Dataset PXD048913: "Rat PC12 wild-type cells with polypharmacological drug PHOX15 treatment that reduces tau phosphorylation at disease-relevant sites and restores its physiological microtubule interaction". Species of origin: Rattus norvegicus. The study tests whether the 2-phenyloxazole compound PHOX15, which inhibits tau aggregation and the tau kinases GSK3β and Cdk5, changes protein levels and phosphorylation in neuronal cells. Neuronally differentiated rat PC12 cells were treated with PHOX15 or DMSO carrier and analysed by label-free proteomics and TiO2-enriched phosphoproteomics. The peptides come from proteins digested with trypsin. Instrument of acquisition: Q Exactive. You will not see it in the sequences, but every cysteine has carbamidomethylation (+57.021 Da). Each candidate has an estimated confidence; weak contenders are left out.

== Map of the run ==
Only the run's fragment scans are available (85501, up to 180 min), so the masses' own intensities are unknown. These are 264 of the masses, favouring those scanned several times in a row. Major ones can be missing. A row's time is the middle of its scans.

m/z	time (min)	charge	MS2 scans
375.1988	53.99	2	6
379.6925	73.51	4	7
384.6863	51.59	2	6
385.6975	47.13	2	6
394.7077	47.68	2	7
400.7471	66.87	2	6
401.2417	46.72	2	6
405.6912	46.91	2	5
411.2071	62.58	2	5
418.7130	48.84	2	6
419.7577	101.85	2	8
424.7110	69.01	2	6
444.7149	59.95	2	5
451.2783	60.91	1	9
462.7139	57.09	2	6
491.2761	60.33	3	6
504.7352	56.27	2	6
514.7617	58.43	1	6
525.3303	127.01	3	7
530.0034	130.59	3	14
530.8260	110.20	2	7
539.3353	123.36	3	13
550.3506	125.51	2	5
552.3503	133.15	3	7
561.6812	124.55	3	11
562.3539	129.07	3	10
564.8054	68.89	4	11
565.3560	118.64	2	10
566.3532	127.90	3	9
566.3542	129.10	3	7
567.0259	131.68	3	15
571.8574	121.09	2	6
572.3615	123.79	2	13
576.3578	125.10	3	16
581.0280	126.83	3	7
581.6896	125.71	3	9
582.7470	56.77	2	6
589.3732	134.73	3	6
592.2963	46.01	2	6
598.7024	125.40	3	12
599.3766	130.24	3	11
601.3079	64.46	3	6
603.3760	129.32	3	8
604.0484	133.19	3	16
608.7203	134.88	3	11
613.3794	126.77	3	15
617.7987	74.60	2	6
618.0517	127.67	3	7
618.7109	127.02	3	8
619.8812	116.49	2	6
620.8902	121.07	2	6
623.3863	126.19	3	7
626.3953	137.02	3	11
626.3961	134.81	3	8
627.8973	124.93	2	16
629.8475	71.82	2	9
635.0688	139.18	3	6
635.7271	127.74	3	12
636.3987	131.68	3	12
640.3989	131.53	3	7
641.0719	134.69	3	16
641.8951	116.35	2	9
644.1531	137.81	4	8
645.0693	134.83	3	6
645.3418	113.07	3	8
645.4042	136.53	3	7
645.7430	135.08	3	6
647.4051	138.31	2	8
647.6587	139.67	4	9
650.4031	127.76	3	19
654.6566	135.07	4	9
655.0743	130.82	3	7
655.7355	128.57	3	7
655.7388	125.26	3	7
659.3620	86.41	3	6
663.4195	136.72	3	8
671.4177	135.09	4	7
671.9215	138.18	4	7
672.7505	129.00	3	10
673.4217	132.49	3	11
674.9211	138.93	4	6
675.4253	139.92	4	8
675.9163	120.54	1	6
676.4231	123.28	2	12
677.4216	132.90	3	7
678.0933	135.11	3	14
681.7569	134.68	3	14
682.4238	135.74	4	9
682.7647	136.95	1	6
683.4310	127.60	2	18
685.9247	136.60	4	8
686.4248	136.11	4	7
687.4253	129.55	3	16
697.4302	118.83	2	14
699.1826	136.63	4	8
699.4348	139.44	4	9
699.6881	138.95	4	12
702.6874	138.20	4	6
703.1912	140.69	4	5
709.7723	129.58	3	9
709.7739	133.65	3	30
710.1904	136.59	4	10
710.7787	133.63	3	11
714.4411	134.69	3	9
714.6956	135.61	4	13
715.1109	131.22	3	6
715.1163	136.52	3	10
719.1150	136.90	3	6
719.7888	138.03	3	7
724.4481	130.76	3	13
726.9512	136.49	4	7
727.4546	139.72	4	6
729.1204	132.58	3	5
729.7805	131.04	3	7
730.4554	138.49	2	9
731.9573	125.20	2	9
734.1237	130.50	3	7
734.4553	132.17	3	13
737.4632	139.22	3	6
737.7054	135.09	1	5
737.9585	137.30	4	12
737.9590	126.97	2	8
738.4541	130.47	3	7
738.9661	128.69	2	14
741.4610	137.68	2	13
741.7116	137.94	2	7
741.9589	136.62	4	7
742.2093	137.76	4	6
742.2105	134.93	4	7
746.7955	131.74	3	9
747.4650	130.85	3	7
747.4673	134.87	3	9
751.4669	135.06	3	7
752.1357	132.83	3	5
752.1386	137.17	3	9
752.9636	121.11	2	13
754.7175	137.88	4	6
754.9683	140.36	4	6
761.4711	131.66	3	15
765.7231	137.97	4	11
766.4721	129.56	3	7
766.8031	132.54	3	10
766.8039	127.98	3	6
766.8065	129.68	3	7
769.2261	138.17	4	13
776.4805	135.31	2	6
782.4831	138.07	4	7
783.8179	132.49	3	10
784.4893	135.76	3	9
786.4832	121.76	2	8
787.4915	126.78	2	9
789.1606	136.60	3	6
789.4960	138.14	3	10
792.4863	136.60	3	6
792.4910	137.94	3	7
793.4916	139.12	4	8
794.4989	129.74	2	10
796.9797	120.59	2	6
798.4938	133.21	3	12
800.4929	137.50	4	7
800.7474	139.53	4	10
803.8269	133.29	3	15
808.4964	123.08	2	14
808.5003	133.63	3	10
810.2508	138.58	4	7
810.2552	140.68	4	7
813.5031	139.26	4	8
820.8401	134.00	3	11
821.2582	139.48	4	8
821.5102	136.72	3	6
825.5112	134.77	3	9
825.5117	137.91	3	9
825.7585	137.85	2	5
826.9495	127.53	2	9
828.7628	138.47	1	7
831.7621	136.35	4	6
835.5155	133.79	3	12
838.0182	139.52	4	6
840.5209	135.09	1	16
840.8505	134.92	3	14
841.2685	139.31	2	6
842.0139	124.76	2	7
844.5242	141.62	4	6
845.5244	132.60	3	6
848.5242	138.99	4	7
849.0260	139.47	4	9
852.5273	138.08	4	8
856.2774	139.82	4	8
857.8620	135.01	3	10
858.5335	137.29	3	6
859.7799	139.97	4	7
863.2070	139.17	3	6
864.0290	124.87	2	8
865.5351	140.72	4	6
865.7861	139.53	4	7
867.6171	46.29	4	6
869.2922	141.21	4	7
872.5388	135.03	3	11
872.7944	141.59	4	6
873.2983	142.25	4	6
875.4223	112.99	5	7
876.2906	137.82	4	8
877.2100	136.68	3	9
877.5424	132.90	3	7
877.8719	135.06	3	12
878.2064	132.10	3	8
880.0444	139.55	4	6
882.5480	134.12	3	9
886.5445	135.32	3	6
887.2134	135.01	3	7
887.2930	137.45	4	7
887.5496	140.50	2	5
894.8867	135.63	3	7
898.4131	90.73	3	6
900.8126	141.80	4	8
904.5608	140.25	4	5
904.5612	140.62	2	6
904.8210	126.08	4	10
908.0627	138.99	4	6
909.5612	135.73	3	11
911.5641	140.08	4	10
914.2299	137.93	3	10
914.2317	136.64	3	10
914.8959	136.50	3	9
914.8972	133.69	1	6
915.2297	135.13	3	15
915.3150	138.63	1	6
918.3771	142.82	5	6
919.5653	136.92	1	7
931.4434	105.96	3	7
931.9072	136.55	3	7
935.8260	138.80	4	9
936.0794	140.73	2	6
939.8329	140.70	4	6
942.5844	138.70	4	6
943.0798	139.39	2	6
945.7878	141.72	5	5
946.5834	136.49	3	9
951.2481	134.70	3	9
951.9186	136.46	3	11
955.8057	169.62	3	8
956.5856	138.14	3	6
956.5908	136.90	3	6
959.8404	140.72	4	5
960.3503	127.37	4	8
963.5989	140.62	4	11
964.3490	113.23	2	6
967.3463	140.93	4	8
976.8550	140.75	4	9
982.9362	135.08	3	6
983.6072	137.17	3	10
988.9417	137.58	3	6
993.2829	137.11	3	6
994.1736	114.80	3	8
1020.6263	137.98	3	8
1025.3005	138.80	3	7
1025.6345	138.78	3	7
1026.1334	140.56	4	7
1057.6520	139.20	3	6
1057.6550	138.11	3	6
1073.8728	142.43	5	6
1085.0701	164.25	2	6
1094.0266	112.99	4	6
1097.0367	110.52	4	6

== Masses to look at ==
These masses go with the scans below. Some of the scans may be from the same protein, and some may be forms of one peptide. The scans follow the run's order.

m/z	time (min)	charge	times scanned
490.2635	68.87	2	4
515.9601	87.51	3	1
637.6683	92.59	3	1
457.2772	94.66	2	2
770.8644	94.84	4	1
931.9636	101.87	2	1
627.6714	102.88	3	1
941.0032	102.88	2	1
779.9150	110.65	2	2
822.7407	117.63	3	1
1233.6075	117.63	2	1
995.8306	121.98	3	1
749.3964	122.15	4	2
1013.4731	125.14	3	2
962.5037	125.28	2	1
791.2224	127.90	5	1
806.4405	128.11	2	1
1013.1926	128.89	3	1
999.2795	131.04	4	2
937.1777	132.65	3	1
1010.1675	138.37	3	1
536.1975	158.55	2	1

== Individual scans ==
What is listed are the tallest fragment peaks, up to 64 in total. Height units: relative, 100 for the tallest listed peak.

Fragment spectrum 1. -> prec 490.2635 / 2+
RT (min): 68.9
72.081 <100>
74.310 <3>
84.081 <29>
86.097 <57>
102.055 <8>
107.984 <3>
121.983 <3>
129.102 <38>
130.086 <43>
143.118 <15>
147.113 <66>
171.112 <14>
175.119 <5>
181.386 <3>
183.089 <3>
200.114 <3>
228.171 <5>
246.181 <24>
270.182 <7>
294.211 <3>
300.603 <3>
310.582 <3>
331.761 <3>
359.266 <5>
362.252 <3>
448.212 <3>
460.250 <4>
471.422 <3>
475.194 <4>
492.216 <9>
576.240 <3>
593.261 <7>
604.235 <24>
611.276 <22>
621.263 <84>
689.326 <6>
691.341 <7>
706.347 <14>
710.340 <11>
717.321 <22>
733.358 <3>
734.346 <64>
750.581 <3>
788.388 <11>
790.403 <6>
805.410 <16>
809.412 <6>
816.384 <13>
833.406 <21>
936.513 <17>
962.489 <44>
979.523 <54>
Assignment: [+43.0058]-RYEEIVK 90%
From: Elongation factor 1-alpha 1 (Eef1a1, P62630)
Fragment ions: imm V = 72.08, imm K-NH3 = 84.08, imm L/I = 86.10, imm E = 102.06, y1-H2O = 129.10, y1-NH3 = 130.09, y1 = 147.11, b1 = 200.11, y2-H2O = 228.17, y2 = 246.18, y3 = 359.27, b3-NH3 = 475.19, b3 = 492.22, b4-NH3 = 604.24, b4 = 621.26, a5 = 706.35, b5-NH3 = 717.32, b5 = 734.35, b6-NH3 = 816.38, b6 = 833.41, prec = 979.52

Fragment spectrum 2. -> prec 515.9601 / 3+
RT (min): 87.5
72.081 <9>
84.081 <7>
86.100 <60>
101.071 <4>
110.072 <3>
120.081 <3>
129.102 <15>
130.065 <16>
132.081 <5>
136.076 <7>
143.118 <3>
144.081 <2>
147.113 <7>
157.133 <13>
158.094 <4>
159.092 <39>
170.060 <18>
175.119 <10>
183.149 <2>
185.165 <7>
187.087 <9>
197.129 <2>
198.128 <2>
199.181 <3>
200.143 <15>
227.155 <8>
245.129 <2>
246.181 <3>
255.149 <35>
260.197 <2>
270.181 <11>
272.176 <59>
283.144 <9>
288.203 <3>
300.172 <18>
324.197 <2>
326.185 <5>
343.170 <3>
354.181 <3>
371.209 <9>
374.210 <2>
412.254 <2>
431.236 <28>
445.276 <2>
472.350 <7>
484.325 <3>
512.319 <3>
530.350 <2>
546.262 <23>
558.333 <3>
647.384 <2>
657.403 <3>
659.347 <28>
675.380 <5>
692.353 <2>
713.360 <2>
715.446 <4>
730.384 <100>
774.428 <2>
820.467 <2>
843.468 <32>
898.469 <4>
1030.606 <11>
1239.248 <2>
Assignment: LRELYPSLEGQLK 90%
From: UDP-glucose:glycoprotein glucosyltransferase 1 (Uggt1, Q9JLA3)
Fragment ions: imm K-NH3 = 84.08, imm Q = 101.07, y1-H2O = 129.10, imm Y = 136.08, y1 = 147.11, y2 = 260.20, y4 = 445.28, a4 = 484.33, b4 = 512.32, a5 = 647.38, b5 = 675.38, y7 = 774.43
Likely co-fragmented peptide: WLAIDANAR/2 at m/z 515.28, with y1 = 175.12, b2 = 300.17, b3 = 371.21, y4 = 431.24, y5 = 546.26, y6 = 659.35, y7 = 730.38, y8 = 843.47

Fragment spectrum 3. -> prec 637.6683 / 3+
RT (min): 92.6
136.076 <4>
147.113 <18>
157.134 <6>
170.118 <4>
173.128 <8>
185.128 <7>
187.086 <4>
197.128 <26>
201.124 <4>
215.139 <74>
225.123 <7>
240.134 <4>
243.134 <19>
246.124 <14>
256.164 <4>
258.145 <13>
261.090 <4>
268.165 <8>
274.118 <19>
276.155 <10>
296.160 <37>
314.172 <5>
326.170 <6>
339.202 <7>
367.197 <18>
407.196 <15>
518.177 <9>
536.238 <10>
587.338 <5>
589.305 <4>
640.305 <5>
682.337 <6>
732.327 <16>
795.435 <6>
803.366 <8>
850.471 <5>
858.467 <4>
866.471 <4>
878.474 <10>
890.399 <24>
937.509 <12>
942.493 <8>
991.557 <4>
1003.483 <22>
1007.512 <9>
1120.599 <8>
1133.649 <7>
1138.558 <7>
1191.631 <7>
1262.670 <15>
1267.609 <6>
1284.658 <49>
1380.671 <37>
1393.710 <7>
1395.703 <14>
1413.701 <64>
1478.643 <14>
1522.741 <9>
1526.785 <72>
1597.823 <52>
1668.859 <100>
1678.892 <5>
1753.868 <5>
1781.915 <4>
Assignment: EIAALEGERPLPVEMEK 99%
From: Hepatoma-derived growth factor (Hdgf, Q8VHK7)
Fragment ions: y1 = 147.11, int IA-CO = 157.13, int IA = 185.13, int PV = 197.13, a2 = 215.14, b2-H2O = 225.12, b2 = 243.13, int IAA = 256.16, y2-H2O = 258.15, int EM = 261.09, y2 = 276.16, b3-H2O = 296.16, b3 = 314.17, int PVE = 326.17, b4-H2O = 367.20, y3 = 407.20, y4 = 536.24, y8 = 942.49, y11 = 1284.66, y12-H2O = 1395.70, y12 = 1413.70, y13 = 1526.79, y14 = 1597.82, y15 = 1668.86

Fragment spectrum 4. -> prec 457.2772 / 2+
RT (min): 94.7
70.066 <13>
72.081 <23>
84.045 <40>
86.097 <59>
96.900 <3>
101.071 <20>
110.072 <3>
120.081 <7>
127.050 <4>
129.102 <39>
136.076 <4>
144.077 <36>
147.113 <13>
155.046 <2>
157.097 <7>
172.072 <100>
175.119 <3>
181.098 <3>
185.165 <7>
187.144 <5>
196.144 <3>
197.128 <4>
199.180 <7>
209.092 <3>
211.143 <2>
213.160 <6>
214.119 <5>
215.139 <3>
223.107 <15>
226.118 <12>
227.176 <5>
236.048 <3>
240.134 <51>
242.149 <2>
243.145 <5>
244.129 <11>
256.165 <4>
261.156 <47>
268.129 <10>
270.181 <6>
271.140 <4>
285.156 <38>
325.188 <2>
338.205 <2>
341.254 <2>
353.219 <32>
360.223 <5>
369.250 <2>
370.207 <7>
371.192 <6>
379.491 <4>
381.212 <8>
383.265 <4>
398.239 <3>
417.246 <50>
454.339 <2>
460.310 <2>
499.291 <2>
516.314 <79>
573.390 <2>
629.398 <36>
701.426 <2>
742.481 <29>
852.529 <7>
Assignment: [+43.0058]-QLIVGVNK 85%
From: Elongation factor 1-alpha 1 (Eef1a1, P62630) (or a close relative)
Fragment ions: imm V = 72.08, imm Q-NH3 = 84.05, imm L/I = 86.10, imm Q = 101.07, y1-H2O = 129.10, a1 = 144.08, y1 = 147.11, int VG = 157.10, b1 = 172.07, int IV-CO = 185.17, int LI-CO = 199.18, int IV = 213.16, int VN = 214.12, int LI = 227.18, y2-H2O = 243.15, y2-NH3 = 244.13, int VGV = 256.17, y2 = 261.16, b2-NH3 = 268.13, int IVG = 270.18, int GVN = 271.14, b2 = 285.16, y3 = 360.22, int IVGV = 369.25, int VGVN = 370.21, b3-NH3 = 381.21, int LIVG = 383.27, b3 = 398.24, y4 = 417.25, y5-NH3 = 499.29, y5 = 516.31, y6 = 629.40, y7 = 742.48

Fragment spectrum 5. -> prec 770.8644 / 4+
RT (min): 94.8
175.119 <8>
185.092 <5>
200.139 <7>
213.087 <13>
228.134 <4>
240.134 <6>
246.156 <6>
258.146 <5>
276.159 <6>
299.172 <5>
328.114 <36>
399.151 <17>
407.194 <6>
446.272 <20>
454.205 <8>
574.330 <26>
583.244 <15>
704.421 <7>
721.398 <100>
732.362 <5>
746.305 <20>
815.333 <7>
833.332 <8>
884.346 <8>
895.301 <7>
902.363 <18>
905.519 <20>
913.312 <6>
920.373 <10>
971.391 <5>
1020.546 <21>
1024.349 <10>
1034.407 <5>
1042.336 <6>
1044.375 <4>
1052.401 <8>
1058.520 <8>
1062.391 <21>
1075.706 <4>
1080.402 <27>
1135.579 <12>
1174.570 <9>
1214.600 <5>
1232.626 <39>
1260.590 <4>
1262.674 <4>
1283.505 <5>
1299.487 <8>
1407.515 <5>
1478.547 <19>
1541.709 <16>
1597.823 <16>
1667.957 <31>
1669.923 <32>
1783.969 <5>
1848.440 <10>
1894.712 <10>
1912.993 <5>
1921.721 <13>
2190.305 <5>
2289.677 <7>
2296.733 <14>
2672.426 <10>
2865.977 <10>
Compared with scan 3, this peptide measures about 1169.45 Da heavier. Recurring here: that scan's y2, y3 and y14.
Assignment: ESGDHEEEEKEIAALEGERPLPVEMEK 90%
From: Hepatoma-derived growth factor (Hdgf, Q8VHK7)
Fragment ions: y2-H2O = 258.15, y2 = 276.16, b6²⁺ = 328.11, y3 = 407.19, y6 = 732.36, b8-H2O = 895.30, b8 = 913.31, b9-H2O = 1024.35, b11 = 1299.49, y14 = 1597.82
Likely co-fragmented peptide: SGTAHEYSSCPDDAIFQSLAR/3 at m/z 771.35, with y1 = 175.12, y2 = 246.16, y4 = 446.27, b5 = 454.21, y5 = 574.33, b6 = 583.24, y6 = 721.40, b7 = 746.31, y8 = 905.52, b9 = 920.37, y9 = 1020.55, b10 = 1080.40, y11 = 1232.63, b14 = 1478.55

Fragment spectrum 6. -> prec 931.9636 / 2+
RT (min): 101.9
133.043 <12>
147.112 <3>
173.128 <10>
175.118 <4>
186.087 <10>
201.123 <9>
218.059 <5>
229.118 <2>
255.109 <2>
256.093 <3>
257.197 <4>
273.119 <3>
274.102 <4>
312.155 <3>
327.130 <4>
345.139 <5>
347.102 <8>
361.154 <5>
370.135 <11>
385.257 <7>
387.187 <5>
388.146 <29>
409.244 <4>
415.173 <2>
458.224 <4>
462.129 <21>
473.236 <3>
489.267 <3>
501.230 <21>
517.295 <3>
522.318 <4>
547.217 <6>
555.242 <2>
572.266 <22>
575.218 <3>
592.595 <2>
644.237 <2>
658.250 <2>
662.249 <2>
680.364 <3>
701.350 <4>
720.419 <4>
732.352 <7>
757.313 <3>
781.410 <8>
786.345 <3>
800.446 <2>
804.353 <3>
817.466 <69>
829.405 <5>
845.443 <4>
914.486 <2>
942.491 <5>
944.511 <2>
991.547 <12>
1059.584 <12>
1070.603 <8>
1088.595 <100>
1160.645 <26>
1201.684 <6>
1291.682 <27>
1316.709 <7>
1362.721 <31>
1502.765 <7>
Assignment: TVCGEDLPPLTYEQLK 99%
From: Lanosterol 14-alpha demethylase (Cyp51a1, Q64654)
Fragment ions: imm C(cam) = 133.04, y1 = 147.11, a2 = 173.13, b2 = 201.12, int CGE = 347.10, b3 = 361.15, int PPLT = 409.24, int CGED = 462.13, y4 = 517.30, b5 = 547.22, b6-H2O = 644.24, b6 = 662.25, y5 = 680.36, int PPLTYE = 701.35, int PLTYEQ = 732.35, b7-H2O = 757.31, y6 = 781.41, y8 = 991.55, y9 = 1088.60, y10 = 1201.68, y11 = 1316.71, y13 = 1502.77

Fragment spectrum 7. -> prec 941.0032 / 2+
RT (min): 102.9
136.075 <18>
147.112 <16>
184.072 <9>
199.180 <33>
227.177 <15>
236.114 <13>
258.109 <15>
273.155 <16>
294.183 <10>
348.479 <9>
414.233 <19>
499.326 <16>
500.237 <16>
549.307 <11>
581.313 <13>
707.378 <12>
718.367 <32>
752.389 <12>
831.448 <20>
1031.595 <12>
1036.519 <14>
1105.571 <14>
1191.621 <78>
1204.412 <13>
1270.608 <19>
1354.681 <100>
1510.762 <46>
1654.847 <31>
Assignment: ILGSGVYSSSVLHGMVFK 99%
From: T-complex protein 1 subunit theta (Cct8, D4ACB8)
Fragment ions: imm Y = 136.08, y1 = 147.11, a2 = 199.18, b2 = 227.18, y2 = 294.18, y5 = 581.31, y6 = 718.37, y7 = 831.45, y11 = 1191.62, y12 = 1354.68, y14 = 1510.76, y16 = 1654.85

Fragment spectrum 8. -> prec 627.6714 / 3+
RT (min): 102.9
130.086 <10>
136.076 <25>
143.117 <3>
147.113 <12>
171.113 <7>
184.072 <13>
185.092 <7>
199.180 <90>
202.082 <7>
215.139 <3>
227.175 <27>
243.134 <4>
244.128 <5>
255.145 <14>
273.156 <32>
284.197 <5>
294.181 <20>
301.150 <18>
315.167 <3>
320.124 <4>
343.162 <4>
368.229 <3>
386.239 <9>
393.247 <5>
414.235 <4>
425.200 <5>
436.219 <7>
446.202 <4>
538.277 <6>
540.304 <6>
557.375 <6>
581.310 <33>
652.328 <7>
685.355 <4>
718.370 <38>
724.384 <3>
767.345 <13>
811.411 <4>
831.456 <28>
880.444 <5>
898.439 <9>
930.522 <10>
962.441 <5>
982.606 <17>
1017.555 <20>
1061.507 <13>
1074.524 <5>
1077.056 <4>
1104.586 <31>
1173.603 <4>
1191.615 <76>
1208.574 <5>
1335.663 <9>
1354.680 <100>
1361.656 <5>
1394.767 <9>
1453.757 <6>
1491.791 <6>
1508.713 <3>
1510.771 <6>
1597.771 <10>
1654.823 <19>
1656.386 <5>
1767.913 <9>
Same neutral mass as scan 7, at another charge and at about the same time. Recurring here: that scan's y2, y5, y6, y7, y11, y12, y14 and y16.
Assignment: ILGSGVYSSSVLHGMVFK 99%
From: T-complex protein 1 subunit theta (Cct8, D4ACB8)
Fragment ions: y1-NH3 = 130.09, imm Y = 136.08, int LG-CO = 143.12, y1 = 147.11, int LG = 171.11, int GSG-H2O = 184.07, a2 = 199.18, int GSG = 202.08, b2 = 227.18, int SGV = 244.13, b3 = 284.20, y2 = 294.18, int GSGV = 301.15, int LGSG = 315.17, y3 = 393.25, y5 = 581.31, y6 = 718.37, y7 = 831.46, y8 = 930.52, y9 = 1017.56, y10 = 1104.59, y11-H2O = 1173.60, y11 = 1191.62, y12 = 1354.68, y13 = 1453.76, y14 = 1510.77, y16 = 1654.82, y17 = 1767.91

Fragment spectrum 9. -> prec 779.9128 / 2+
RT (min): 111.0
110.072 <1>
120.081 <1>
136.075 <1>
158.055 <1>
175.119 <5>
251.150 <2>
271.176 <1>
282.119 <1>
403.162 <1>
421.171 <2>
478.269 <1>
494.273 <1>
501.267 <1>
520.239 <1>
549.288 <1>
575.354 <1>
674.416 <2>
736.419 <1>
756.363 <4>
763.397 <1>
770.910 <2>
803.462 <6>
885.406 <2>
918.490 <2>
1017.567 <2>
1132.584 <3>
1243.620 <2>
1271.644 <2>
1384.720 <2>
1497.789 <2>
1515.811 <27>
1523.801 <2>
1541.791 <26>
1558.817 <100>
Assignment: [+43.0058]-NLRDVDEVSSLLR 85%
From: T-complex protein 1 subunit theta (Cct8, D4ACB8)
Fragment ions: b1 = 158.06, y1 = 175.12, y2-NH3 = 271.18, y5 = 575.35, y6 = 674.42, b6 = 756.36, prec-H2O²⁺ = 770.91, y7 = 803.46, b7 = 885.41, y8 = 918.49, y9 = 1017.57, y10 = 1132.58, a11 = 1243.62, b11 = 1271.64, b12 = 1384.72, prec = 1558.82

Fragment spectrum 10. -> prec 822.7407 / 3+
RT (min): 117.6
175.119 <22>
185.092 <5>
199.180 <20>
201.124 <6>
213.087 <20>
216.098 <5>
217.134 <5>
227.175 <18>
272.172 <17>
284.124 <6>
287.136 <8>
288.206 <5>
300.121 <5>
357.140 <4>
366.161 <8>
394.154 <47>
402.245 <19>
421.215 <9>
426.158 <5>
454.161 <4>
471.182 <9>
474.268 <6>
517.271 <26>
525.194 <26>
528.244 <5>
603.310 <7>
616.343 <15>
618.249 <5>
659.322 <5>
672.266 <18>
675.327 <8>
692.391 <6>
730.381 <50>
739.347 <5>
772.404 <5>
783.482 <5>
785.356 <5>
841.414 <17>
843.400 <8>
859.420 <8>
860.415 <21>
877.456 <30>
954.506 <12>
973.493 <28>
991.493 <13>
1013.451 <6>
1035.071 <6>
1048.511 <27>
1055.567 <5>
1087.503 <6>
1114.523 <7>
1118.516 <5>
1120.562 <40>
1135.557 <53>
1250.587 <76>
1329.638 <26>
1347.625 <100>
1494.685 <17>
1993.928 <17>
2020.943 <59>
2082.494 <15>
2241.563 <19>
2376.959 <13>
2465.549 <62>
Assignment: LISQACVSIFPDSGNFNVDNIR 99%
From: T-complex protein 1 subunit theta (Cct8, D4ACB8)
Fragment ions: y1 = 175.12, int PD-CO = 185.09, a2 = 199.18, int IS = 201.12, int PD = 213.09, int SQ = 216.10, b2 = 227.18, int SQA = 287.14, y2 = 288.21, int PDS = 300.12, int PDSG = 357.14, y3 = 402.25, int PDSGN = 471.18, y4 = 517.27, y5 = 616.34, int PDSGNF = 618.25, y6 = 730.38, y13-NH3²⁺ = 739.35, b7 = 772.40, b8-H2O = 841.41, b8 = 859.42, y7-NH3 = 860.42, y7 = 877.46, b9-H2O = 954.51, y8-H2O = 973.49, y8 = 991.49, y9 = 1048.51, y10-NH3 = 1118.52, y10 = 1135.56, y11 = 1250.59, y12-H2O = 1329.64, y12 = 1347.63, y13 = 1494.69

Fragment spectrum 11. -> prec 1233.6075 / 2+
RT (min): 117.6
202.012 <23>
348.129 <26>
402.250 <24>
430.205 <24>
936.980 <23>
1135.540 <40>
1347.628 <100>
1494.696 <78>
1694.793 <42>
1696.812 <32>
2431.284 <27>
The same neutral mass as scan 10, in a different charge state and at about the same time. Recurring here: that scan's y3, y10, y12 and y13.
Assignment: LISQACVSIFPDSGNFNVDNIR 60%
From: T-complex protein 1 subunit theta (Cct8, D4ACB8), if the peptide is right
Fragment ions: y3 = 402.25, y10 = 1135.54, y12 = 1347.63, y13 = 1494.70, y15 = 1694.79

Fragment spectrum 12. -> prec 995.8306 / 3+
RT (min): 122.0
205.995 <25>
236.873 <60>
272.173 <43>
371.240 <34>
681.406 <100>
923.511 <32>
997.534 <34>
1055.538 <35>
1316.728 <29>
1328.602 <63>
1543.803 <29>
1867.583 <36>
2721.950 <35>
Assignment: AVYLGELSHDQDVVEYIMNQPNVVPR 60%
From: UDP-glucose:glycoprotein glucosyltransferase 1 (Uggt1, Q9JLA3), if the peptide is right
Fragment ions: y2 = 272.17, y3 = 371.24, y6 = 681.41, y8 = 923.51, b12 = 1328.60

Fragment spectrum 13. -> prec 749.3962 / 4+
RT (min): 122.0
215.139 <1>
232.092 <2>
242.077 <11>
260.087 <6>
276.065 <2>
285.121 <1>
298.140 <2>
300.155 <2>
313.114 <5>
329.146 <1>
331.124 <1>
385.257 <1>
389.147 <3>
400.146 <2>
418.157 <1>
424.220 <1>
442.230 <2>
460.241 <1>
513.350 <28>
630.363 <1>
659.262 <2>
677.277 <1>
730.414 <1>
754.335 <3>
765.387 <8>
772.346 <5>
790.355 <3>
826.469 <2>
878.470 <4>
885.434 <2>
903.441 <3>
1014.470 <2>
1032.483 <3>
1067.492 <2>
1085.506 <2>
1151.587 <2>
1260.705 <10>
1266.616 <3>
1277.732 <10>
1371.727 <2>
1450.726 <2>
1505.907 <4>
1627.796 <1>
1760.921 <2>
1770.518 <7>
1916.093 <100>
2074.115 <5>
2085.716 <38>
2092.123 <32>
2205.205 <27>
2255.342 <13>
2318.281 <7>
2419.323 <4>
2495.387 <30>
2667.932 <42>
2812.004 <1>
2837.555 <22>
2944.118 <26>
Assignment: DGSASGTTLLEALDCILPPTRPTDKPLR 90%
From: Elongation factor 1-alpha 1 (Eef1a1, P62630)
Fragment ions: a3 = 232.09, b3-H2O = 242.08, b3 = 260.09, int ALD = 300.16, b4-H2O = 313.11, b4 = 331.12, y3 = 385.26, int LDC = 389.15, b5-H2O = 400.15, b5 = 418.16, int PTDK = 442.23, y4 = 513.35, y11-H2O²⁺ = 630.36, b8-H2O = 659.26, b8 = 677.28, b9-H2O = 772.35, b9 = 790.36, y7 = 826.47, b10-H2O = 885.43, b10 = 903.44, b11-H2O = 1014.47, b11 = 1032.48, b12-H2O = 1085.51, y22²⁺ = 1260.71, y11 = 1277.73, y18-H2O = 2074.12, y18 = 2092.12, y19 = 2205.21, y20 = 2318.28, y21 = 2419.32

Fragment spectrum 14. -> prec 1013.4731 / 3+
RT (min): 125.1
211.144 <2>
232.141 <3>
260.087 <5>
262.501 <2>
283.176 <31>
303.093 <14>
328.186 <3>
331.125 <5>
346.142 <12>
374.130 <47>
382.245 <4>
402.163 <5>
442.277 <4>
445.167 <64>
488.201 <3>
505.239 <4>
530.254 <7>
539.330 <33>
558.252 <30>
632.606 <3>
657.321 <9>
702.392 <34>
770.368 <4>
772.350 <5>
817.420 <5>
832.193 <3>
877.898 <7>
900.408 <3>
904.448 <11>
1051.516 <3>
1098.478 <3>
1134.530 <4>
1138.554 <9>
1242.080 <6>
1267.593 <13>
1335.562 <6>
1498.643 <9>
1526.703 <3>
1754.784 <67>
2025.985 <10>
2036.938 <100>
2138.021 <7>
Assignment: [+43.0058]-SGDAAIVDMVPGKPMCVESFSDYPPLGR 90%
From: Elongation factor 1-alpha 1 (Eef1a1, P62630)
Fragment ions: int PL = 211.14, y2 = 232.14, int PGK = 283.18, b3 = 303.09, int IVD = 328.19, int VDM = 346.14, b4 = 374.13, int VPGK = 382.25, y4 = 442.28, b5 = 445.17, int PMCV = 488.20, a6 = 530.25, y5 = 539.33, b6 = 558.25, b7 = 657.32, y6 = 702.39, b8 = 772.35, y7 = 817.42, y15²⁺ = 877.90, y8 = 904.45, y9 = 1051.52, y10 = 1138.55, y11 = 1267.59, y13 = 1526.70, y15 = 1754.78, y18 = 2036.94

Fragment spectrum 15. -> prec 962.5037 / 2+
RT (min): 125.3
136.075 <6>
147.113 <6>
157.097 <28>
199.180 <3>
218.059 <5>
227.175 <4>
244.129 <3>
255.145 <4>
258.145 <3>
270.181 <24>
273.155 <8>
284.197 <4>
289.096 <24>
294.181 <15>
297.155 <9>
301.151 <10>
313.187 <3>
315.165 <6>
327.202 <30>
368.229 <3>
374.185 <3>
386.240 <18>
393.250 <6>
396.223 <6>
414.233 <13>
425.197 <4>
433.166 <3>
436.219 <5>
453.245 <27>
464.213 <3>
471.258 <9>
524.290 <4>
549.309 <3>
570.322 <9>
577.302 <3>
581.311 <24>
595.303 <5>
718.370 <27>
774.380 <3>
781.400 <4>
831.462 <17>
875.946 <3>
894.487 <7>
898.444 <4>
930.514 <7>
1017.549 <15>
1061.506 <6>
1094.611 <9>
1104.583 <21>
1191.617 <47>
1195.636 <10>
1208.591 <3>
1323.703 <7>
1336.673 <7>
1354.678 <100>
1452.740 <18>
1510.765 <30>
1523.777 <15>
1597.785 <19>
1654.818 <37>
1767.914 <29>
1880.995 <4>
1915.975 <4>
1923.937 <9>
Against scan 8, the neutral mass is about 43.00 Da heavier. Recurring here: that scan's y8, y9, y10, y11, y12, y14, y16 and y17. Shifted by that mass: that scan's b2 to 270.18, b3 to 327.20.
Assignment: [+43.0058]-ILGSGVYSSSVLHGMVFK 90%
From: T-complex protein 1 subunit theta (Cct8, D4ACB8)
Fragment ions: imm Y = 136.08, y1 = 147.11, b1 = 157.10, int SGV = 244.13, int LGS = 258.15, b2 = 270.18, y2 = 294.18, int GSGV = 301.15, int LGSG = 315.17, b3 = 327.20, a4 = 386.24, y3 = 393.25, b4-H2O = 396.22, b4 = 414.23, int HGMV = 425.20, b5-H2O = 453.25, b5 = 471.26, y4 = 524.29, b6 = 570.32, y5 = 581.31, y6 = 718.37, y7 = 831.46, y17-NH3²⁺ = 875.95, y8 = 930.51, y9 = 1017.55, y10 = 1104.58, y11 = 1191.62, y12-H2O = 1336.67, y12 = 1354.68, y14 = 1510.77, y15 = 1597.79, y16 = 1654.82, y17 = 1767.91

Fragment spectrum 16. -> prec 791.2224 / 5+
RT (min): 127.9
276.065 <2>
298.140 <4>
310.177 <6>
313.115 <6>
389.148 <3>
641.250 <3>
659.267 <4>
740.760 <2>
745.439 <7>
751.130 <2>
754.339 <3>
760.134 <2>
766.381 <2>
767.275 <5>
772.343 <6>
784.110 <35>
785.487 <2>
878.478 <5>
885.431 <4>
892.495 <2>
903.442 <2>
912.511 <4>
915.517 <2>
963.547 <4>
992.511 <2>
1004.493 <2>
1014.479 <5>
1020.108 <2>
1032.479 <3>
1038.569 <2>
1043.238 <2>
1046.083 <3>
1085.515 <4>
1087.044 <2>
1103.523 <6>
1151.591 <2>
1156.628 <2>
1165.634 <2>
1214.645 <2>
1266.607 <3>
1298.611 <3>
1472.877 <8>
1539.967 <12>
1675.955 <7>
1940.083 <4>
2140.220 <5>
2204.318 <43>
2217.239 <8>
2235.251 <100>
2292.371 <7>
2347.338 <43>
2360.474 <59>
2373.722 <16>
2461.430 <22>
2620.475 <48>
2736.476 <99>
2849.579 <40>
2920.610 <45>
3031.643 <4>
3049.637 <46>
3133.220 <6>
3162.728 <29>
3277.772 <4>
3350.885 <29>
Relative to scan 13, this peptide measures about 957.52 Da heavier. Recurring here: that scan's b10 and b11. Shifted by that mass: that scan's y11 to 2235.25 (y19 here), y18 to 3049.64 (y26 here), y19 to 3162.73 (y27 here).
Assignment: DGSASGTTLLEALDCILPPTRPTDKPLRLPLQ[+0.9840]DVYK 70%
From: Elongation factor 1-alpha 1 (Eef1a1, P62630), if the peptide is right
Fragment ions: int DC = 276.07, y2 = 310.18, b4-H2O = 313.12, int LDC = 389.15, b8-H2O = 659.27, b9-H2O = 772.34, b10-H2O = 885.43, y15²⁺ = 892.50, b10 = 903.44, a11 = 1004.49, b11-H2O = 1014.48, b11 = 1032.48, b12-H2O = 1085.52, b12 = 1103.52, y16 = 1940.08, y19-H2O = 2217.24, y19 = 2235.25, y21 = 2461.43, y23 = 2736.48, y24 = 2849.58, y25 = 2920.61, y26-H2O = 3031.64, y26 = 3049.64, y27 = 3162.73

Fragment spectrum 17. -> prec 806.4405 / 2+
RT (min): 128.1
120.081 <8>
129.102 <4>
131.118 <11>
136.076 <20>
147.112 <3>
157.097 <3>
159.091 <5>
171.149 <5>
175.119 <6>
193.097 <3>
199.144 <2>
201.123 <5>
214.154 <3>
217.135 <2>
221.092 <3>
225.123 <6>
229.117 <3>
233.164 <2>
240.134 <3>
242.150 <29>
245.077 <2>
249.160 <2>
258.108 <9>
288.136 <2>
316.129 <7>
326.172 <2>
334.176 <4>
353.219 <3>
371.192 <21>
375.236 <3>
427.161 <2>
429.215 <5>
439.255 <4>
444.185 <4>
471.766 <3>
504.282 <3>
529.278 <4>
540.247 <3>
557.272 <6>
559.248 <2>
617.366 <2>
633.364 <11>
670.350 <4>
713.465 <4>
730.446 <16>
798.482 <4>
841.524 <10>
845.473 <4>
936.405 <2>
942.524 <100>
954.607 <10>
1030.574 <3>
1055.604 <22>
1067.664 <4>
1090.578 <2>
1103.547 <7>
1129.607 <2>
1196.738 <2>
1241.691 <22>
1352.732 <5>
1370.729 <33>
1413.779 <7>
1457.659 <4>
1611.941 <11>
Assignment: LQEWLPDLLETVR 99%
From: Conserved oligomeric Golgi complex subunit 2 (Cog2, A6KJ08)
Fragment ions: imm W = 159.09, y1 = 175.12, int TV = 201.12, a2 = 214.15, b2-NH3 = 225.12, int DL = 229.12, b2 = 242.15, int QE = 258.11, int EW-CO = 288.14, int EW = 316.13, int LPD = 326.17, b3 = 371.19, y3 = 375.24, int EWL = 429.22, int LPDL = 439.26, int QEW = 444.19, y8²⁺ = 471.77, y4 = 504.28, a4 = 529.28, b4-NH3 = 540.25, b4 = 557.27, y5 = 617.37, b5 = 670.35, y6 = 730.45, y7 = 845.47, y8 = 942.52, y9 = 1055.60, y10 = 1241.69, y11-H2O = 1352.73, y11 = 1370.73

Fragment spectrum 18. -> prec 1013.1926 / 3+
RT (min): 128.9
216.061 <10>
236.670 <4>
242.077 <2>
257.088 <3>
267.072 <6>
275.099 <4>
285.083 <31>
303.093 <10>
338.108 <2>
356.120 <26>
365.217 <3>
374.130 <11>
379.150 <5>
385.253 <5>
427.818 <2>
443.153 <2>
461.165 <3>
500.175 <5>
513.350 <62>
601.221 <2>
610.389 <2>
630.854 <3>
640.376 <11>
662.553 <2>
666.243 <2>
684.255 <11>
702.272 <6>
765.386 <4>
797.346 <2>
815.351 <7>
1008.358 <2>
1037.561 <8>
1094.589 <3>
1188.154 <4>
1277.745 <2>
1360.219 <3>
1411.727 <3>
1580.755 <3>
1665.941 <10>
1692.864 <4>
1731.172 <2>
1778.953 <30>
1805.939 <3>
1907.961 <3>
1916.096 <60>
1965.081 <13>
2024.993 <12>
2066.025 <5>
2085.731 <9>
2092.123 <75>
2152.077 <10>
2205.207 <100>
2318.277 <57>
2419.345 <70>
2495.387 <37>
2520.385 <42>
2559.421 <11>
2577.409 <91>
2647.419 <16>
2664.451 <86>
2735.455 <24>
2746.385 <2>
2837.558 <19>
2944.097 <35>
Compared with scan 13, this peptide measures about 43.00 Da heavier. The peaks in common include that scan's y3, y4, y11, y18, y19, y20 and y21. Shifted by that mass: scan 13's b3 to 303.09, b4 to 374.13, b5 to 461.17.
Assignment: [+43.0058]-DGSASGTTLLEALDCILPPTRPTDKPLR 80%
From: Elongation factor 1-alpha 1 (Eef1a1, P62630), if the peptide is right
Fragment ions: b2 = 216.06, a3 = 275.10, b3-H2O = 285.08, b3 = 303.09, b4-H2O = 356.12, y6²⁺ = 365.22, b4 = 374.13, y3 = 385.25, b5-H2O = 443.15, b5 = 461.17, b6-H2O = 500.18, y4 = 513.35, b7-H2O = 601.22, y11-NH3²⁺ = 630.85, b8-H2O = 702.27, b9-H2O = 815.35, y18-H2O²⁺ = 1037.56, y19-NH3²⁺ = 1094.59, y11 = 1277.75, y15 = 1778.95, y18 = 2092.12, y19 = 2205.21, y20 = 2318.28, y21 = 2419.35, y22 = 2520.39, y23-H2O = 2559.42, y23 = 2577.41, y24-NH3 = 2647.42, y24 = 2664.45, y25 = 2735.46

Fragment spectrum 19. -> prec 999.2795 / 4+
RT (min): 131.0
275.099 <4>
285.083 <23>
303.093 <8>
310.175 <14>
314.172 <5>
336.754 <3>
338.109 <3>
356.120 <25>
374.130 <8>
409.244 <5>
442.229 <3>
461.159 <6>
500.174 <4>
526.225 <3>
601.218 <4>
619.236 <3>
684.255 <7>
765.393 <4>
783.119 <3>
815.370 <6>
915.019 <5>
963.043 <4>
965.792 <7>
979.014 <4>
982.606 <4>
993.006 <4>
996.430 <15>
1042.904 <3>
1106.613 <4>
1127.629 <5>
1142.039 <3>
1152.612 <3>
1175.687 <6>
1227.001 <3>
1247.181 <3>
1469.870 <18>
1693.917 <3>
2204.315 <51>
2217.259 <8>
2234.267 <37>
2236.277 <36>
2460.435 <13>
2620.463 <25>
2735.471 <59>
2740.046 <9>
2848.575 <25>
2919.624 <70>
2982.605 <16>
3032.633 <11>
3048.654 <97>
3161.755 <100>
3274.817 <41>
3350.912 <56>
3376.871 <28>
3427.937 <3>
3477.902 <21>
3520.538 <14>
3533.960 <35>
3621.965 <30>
Assignment: [+43.0058]-DGSASGTTLLEALDCILPPTRPTDKPLRLPLQDVYK 40%
From: Elongation factor 1-alpha 1 (Eef1a1, P62630), if the peptide is right
Fragment ions: a3 = 275.10, b3-H2O = 285.08, b3 = 303.09, y2 = 310.18, int LEA = 314.17, b4-H2O = 356.12, b4 = 374.13, y3 = 409.24, int PTDK = 442.23, b5 = 461.16, b6-H2O = 500.17, b7-H2O = 601.22, b7 = 619.24, y20³⁺ = 783.12, y12 = 1469.87, y19-NH3 = 2217.26, y19 = 2234.27, y21 = 2460.44, y22 = 2620.46, y23 = 2735.47, y24 = 2848.58, y25 = 2919.62, y26 = 3048.65, y27 = 3161.76, y28 = 3274.82, y31 = 3533.96

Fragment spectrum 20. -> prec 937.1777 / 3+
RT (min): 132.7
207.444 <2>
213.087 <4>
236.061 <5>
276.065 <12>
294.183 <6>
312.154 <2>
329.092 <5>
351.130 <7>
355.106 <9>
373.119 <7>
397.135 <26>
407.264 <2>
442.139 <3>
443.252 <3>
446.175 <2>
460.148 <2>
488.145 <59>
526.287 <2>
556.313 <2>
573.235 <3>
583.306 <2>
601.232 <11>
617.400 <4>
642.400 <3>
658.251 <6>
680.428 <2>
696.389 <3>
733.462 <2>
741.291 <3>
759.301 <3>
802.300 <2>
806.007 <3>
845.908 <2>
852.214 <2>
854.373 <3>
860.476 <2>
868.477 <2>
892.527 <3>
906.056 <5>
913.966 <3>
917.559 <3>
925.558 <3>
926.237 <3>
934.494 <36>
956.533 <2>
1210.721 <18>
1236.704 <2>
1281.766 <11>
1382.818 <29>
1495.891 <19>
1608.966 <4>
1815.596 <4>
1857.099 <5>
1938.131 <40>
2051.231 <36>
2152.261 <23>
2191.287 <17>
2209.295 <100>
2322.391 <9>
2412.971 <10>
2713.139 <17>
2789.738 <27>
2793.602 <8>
Assignment: [-17.0265]-QTCDLGTLESLLLTAPDRPKPLLFK 99%
From: UDP-glucose:glycoprotein glucosyltransferase 1 (Uggt1, Q9JLA3)
Fragment ions: b2 = 213.09, int CD = 276.07, y2 = 294.18, b3-H2O = 355.11, b3 = 373.12, y3 = 407.26, int LESL = 443.25, a4 = 460.15, b4 = 488.15, a5 = 573.24, b5 = 601.23, y5 = 617.40, b6 = 658.25, b7-H2O = 741.29, b7 = 759.30, b8-H2O = 854.37, y10 = 1210.72, y11 = 1281.77, y12 = 1382.82, y13 = 1495.89, y14 = 1608.97, y17 = 1938.13, y18 = 2051.23, y19 = 2152.26, y20-H2O = 2191.29, y20 = 2209.30, y21 = 2322.39

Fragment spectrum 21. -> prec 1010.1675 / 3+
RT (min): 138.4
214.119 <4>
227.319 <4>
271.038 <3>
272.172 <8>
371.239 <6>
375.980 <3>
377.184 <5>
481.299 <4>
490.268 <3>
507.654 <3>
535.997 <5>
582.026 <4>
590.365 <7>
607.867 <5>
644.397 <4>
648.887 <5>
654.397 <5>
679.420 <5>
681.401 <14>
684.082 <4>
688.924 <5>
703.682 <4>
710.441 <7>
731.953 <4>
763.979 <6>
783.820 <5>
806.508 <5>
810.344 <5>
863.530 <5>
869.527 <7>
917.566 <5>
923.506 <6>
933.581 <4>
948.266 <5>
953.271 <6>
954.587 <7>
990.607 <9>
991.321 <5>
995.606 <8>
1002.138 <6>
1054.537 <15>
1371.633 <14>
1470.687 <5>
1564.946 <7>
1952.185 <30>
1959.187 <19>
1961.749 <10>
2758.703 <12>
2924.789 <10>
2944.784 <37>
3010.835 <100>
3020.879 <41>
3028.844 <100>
Assignment: [+43.0058]-AVYLGELSHDQDVVEYIMNQPNVVPR 35%
From: UDP-glucose:glycoprotein glucosyltransferase 1 (Uggt1, Q9JLA3), if the peptide is right
Fragment ions: b2 = 214.12, y2 = 272.17, y3 = 371.24, b3 = 377.18, b4 = 490.27, y6 = 681.40, y8 = 923.51, y9 = 1054.54, b12 = 1371.63, b13 = 1470.69

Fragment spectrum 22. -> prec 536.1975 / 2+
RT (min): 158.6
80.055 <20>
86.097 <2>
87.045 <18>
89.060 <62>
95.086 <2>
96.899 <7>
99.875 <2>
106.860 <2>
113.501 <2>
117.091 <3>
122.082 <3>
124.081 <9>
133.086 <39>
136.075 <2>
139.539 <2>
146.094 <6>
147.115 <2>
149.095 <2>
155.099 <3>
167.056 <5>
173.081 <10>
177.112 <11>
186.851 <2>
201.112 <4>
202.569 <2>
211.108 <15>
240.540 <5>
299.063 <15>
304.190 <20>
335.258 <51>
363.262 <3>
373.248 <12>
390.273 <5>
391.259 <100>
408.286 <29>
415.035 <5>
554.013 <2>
Assignment: not identified

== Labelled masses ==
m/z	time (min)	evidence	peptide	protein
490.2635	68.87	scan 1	[+43.0058]-RYEEIVK	Eef1a1
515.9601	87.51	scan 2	LRELYPSLEGQLK	Uggt1
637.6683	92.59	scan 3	EIAALEGERPLPVEMEK	Hdgf
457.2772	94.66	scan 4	[+43.0058]-QLIVGVNK	Eef1a1 (or a close relative)
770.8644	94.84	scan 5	ESGDHEEEEKEIAALEGERPLPVEMEK	Hdgf
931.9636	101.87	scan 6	TVCGEDLPPLTYEQLK	Cyp51a1
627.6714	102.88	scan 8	ILGSGVYSSSVLHGMVFK	Cct8
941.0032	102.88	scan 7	ILGSGVYSSSVLHGMVFK	Cct8
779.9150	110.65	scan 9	[+43.0058]-NLRDVDEVSSLLR	Cct8
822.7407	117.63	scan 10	LISQACVSIFPDSGNFNVDNIR	Cct8
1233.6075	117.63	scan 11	LISQACVSIFPDSGNFNVDNIR (uncertain)	Cct8, if the peptide is right
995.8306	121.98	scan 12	AVYLGELSHDQDVVEYIMNQPNVVPR (uncertain)	Uggt1, if the peptide is right
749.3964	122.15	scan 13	DGSASGTTLLEALDCILPPTRPTDKPLR	Eef1a1
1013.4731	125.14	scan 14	[+43.0058]-SGDAAIVDMVPGKPMCVESFSDYPPLGR	Eef1a1
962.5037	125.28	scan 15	[+43.0058]-ILGSGVYSSSVLHGMVFK	Cct8
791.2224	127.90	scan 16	DGSASGTTLLEALDCILPPTRPTDKPLRLPLQ[+0.9840]DVYK (uncertain)	Eef1a1, if the peptide is right
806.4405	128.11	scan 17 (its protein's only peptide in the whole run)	LQEWLPDLLETVR	Cog2 (rests on one peptide)
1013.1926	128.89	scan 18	[+43.0058]-DGSASGTTLLEALDCILPPTRPTDKPLR (uncertain)	Eef1a1, if the peptide is right
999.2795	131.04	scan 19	[+43.0058]-DGSASGTTLLEALDCILPPTRPTDKPLRLPLQDVYK (only a guess)	Eef1a1, if the peptide is right
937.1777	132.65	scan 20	[-17.0265]-QTCDLGTLESLLLTAPDRPKPLLFK	Uggt1
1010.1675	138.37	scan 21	[+43.0058]-AVYLGELSHDQDVVEYIMNQPNVVPR (only a guess)	Uggt1, if the peptide is right
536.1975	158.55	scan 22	not assigned	-

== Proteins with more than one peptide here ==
- Scans 1, 4, 13 and 14: 4 peptides of Elongation factor 1-alpha 1 (Eef1a1, P62630). These scans cover residues 147-154, 166-172, 220-247 and 396-423 of its 462 residues. 1 of the peptides could also come from a close relative. Scans 16, 18 and 19 may belong here too.
- Scans 2 and 20: 2 peptides of UDP-glucose:glycoprotein glucosyltransferase 1 (Uggt1, Q9JLA3). These scans cover residues 157-181 and 290-302 of its 1551 residues. Scans 12 and 21 may belong here too.
- Scans 3 and 5: 2 peptides of Hepatoma-derived growth factor (Hdgf, Q8VHK7). These scans cover residues 171-197 of its 237 residues.
- Scans 7, 8, 9, 10 and 15: 3 peptides of T-complex protein 1 subunit theta (Cct8, D4ACB8). These scans cover residues 153-165, 182-203 and 207-224 of its 548 residues. Scan 11 may belong here too.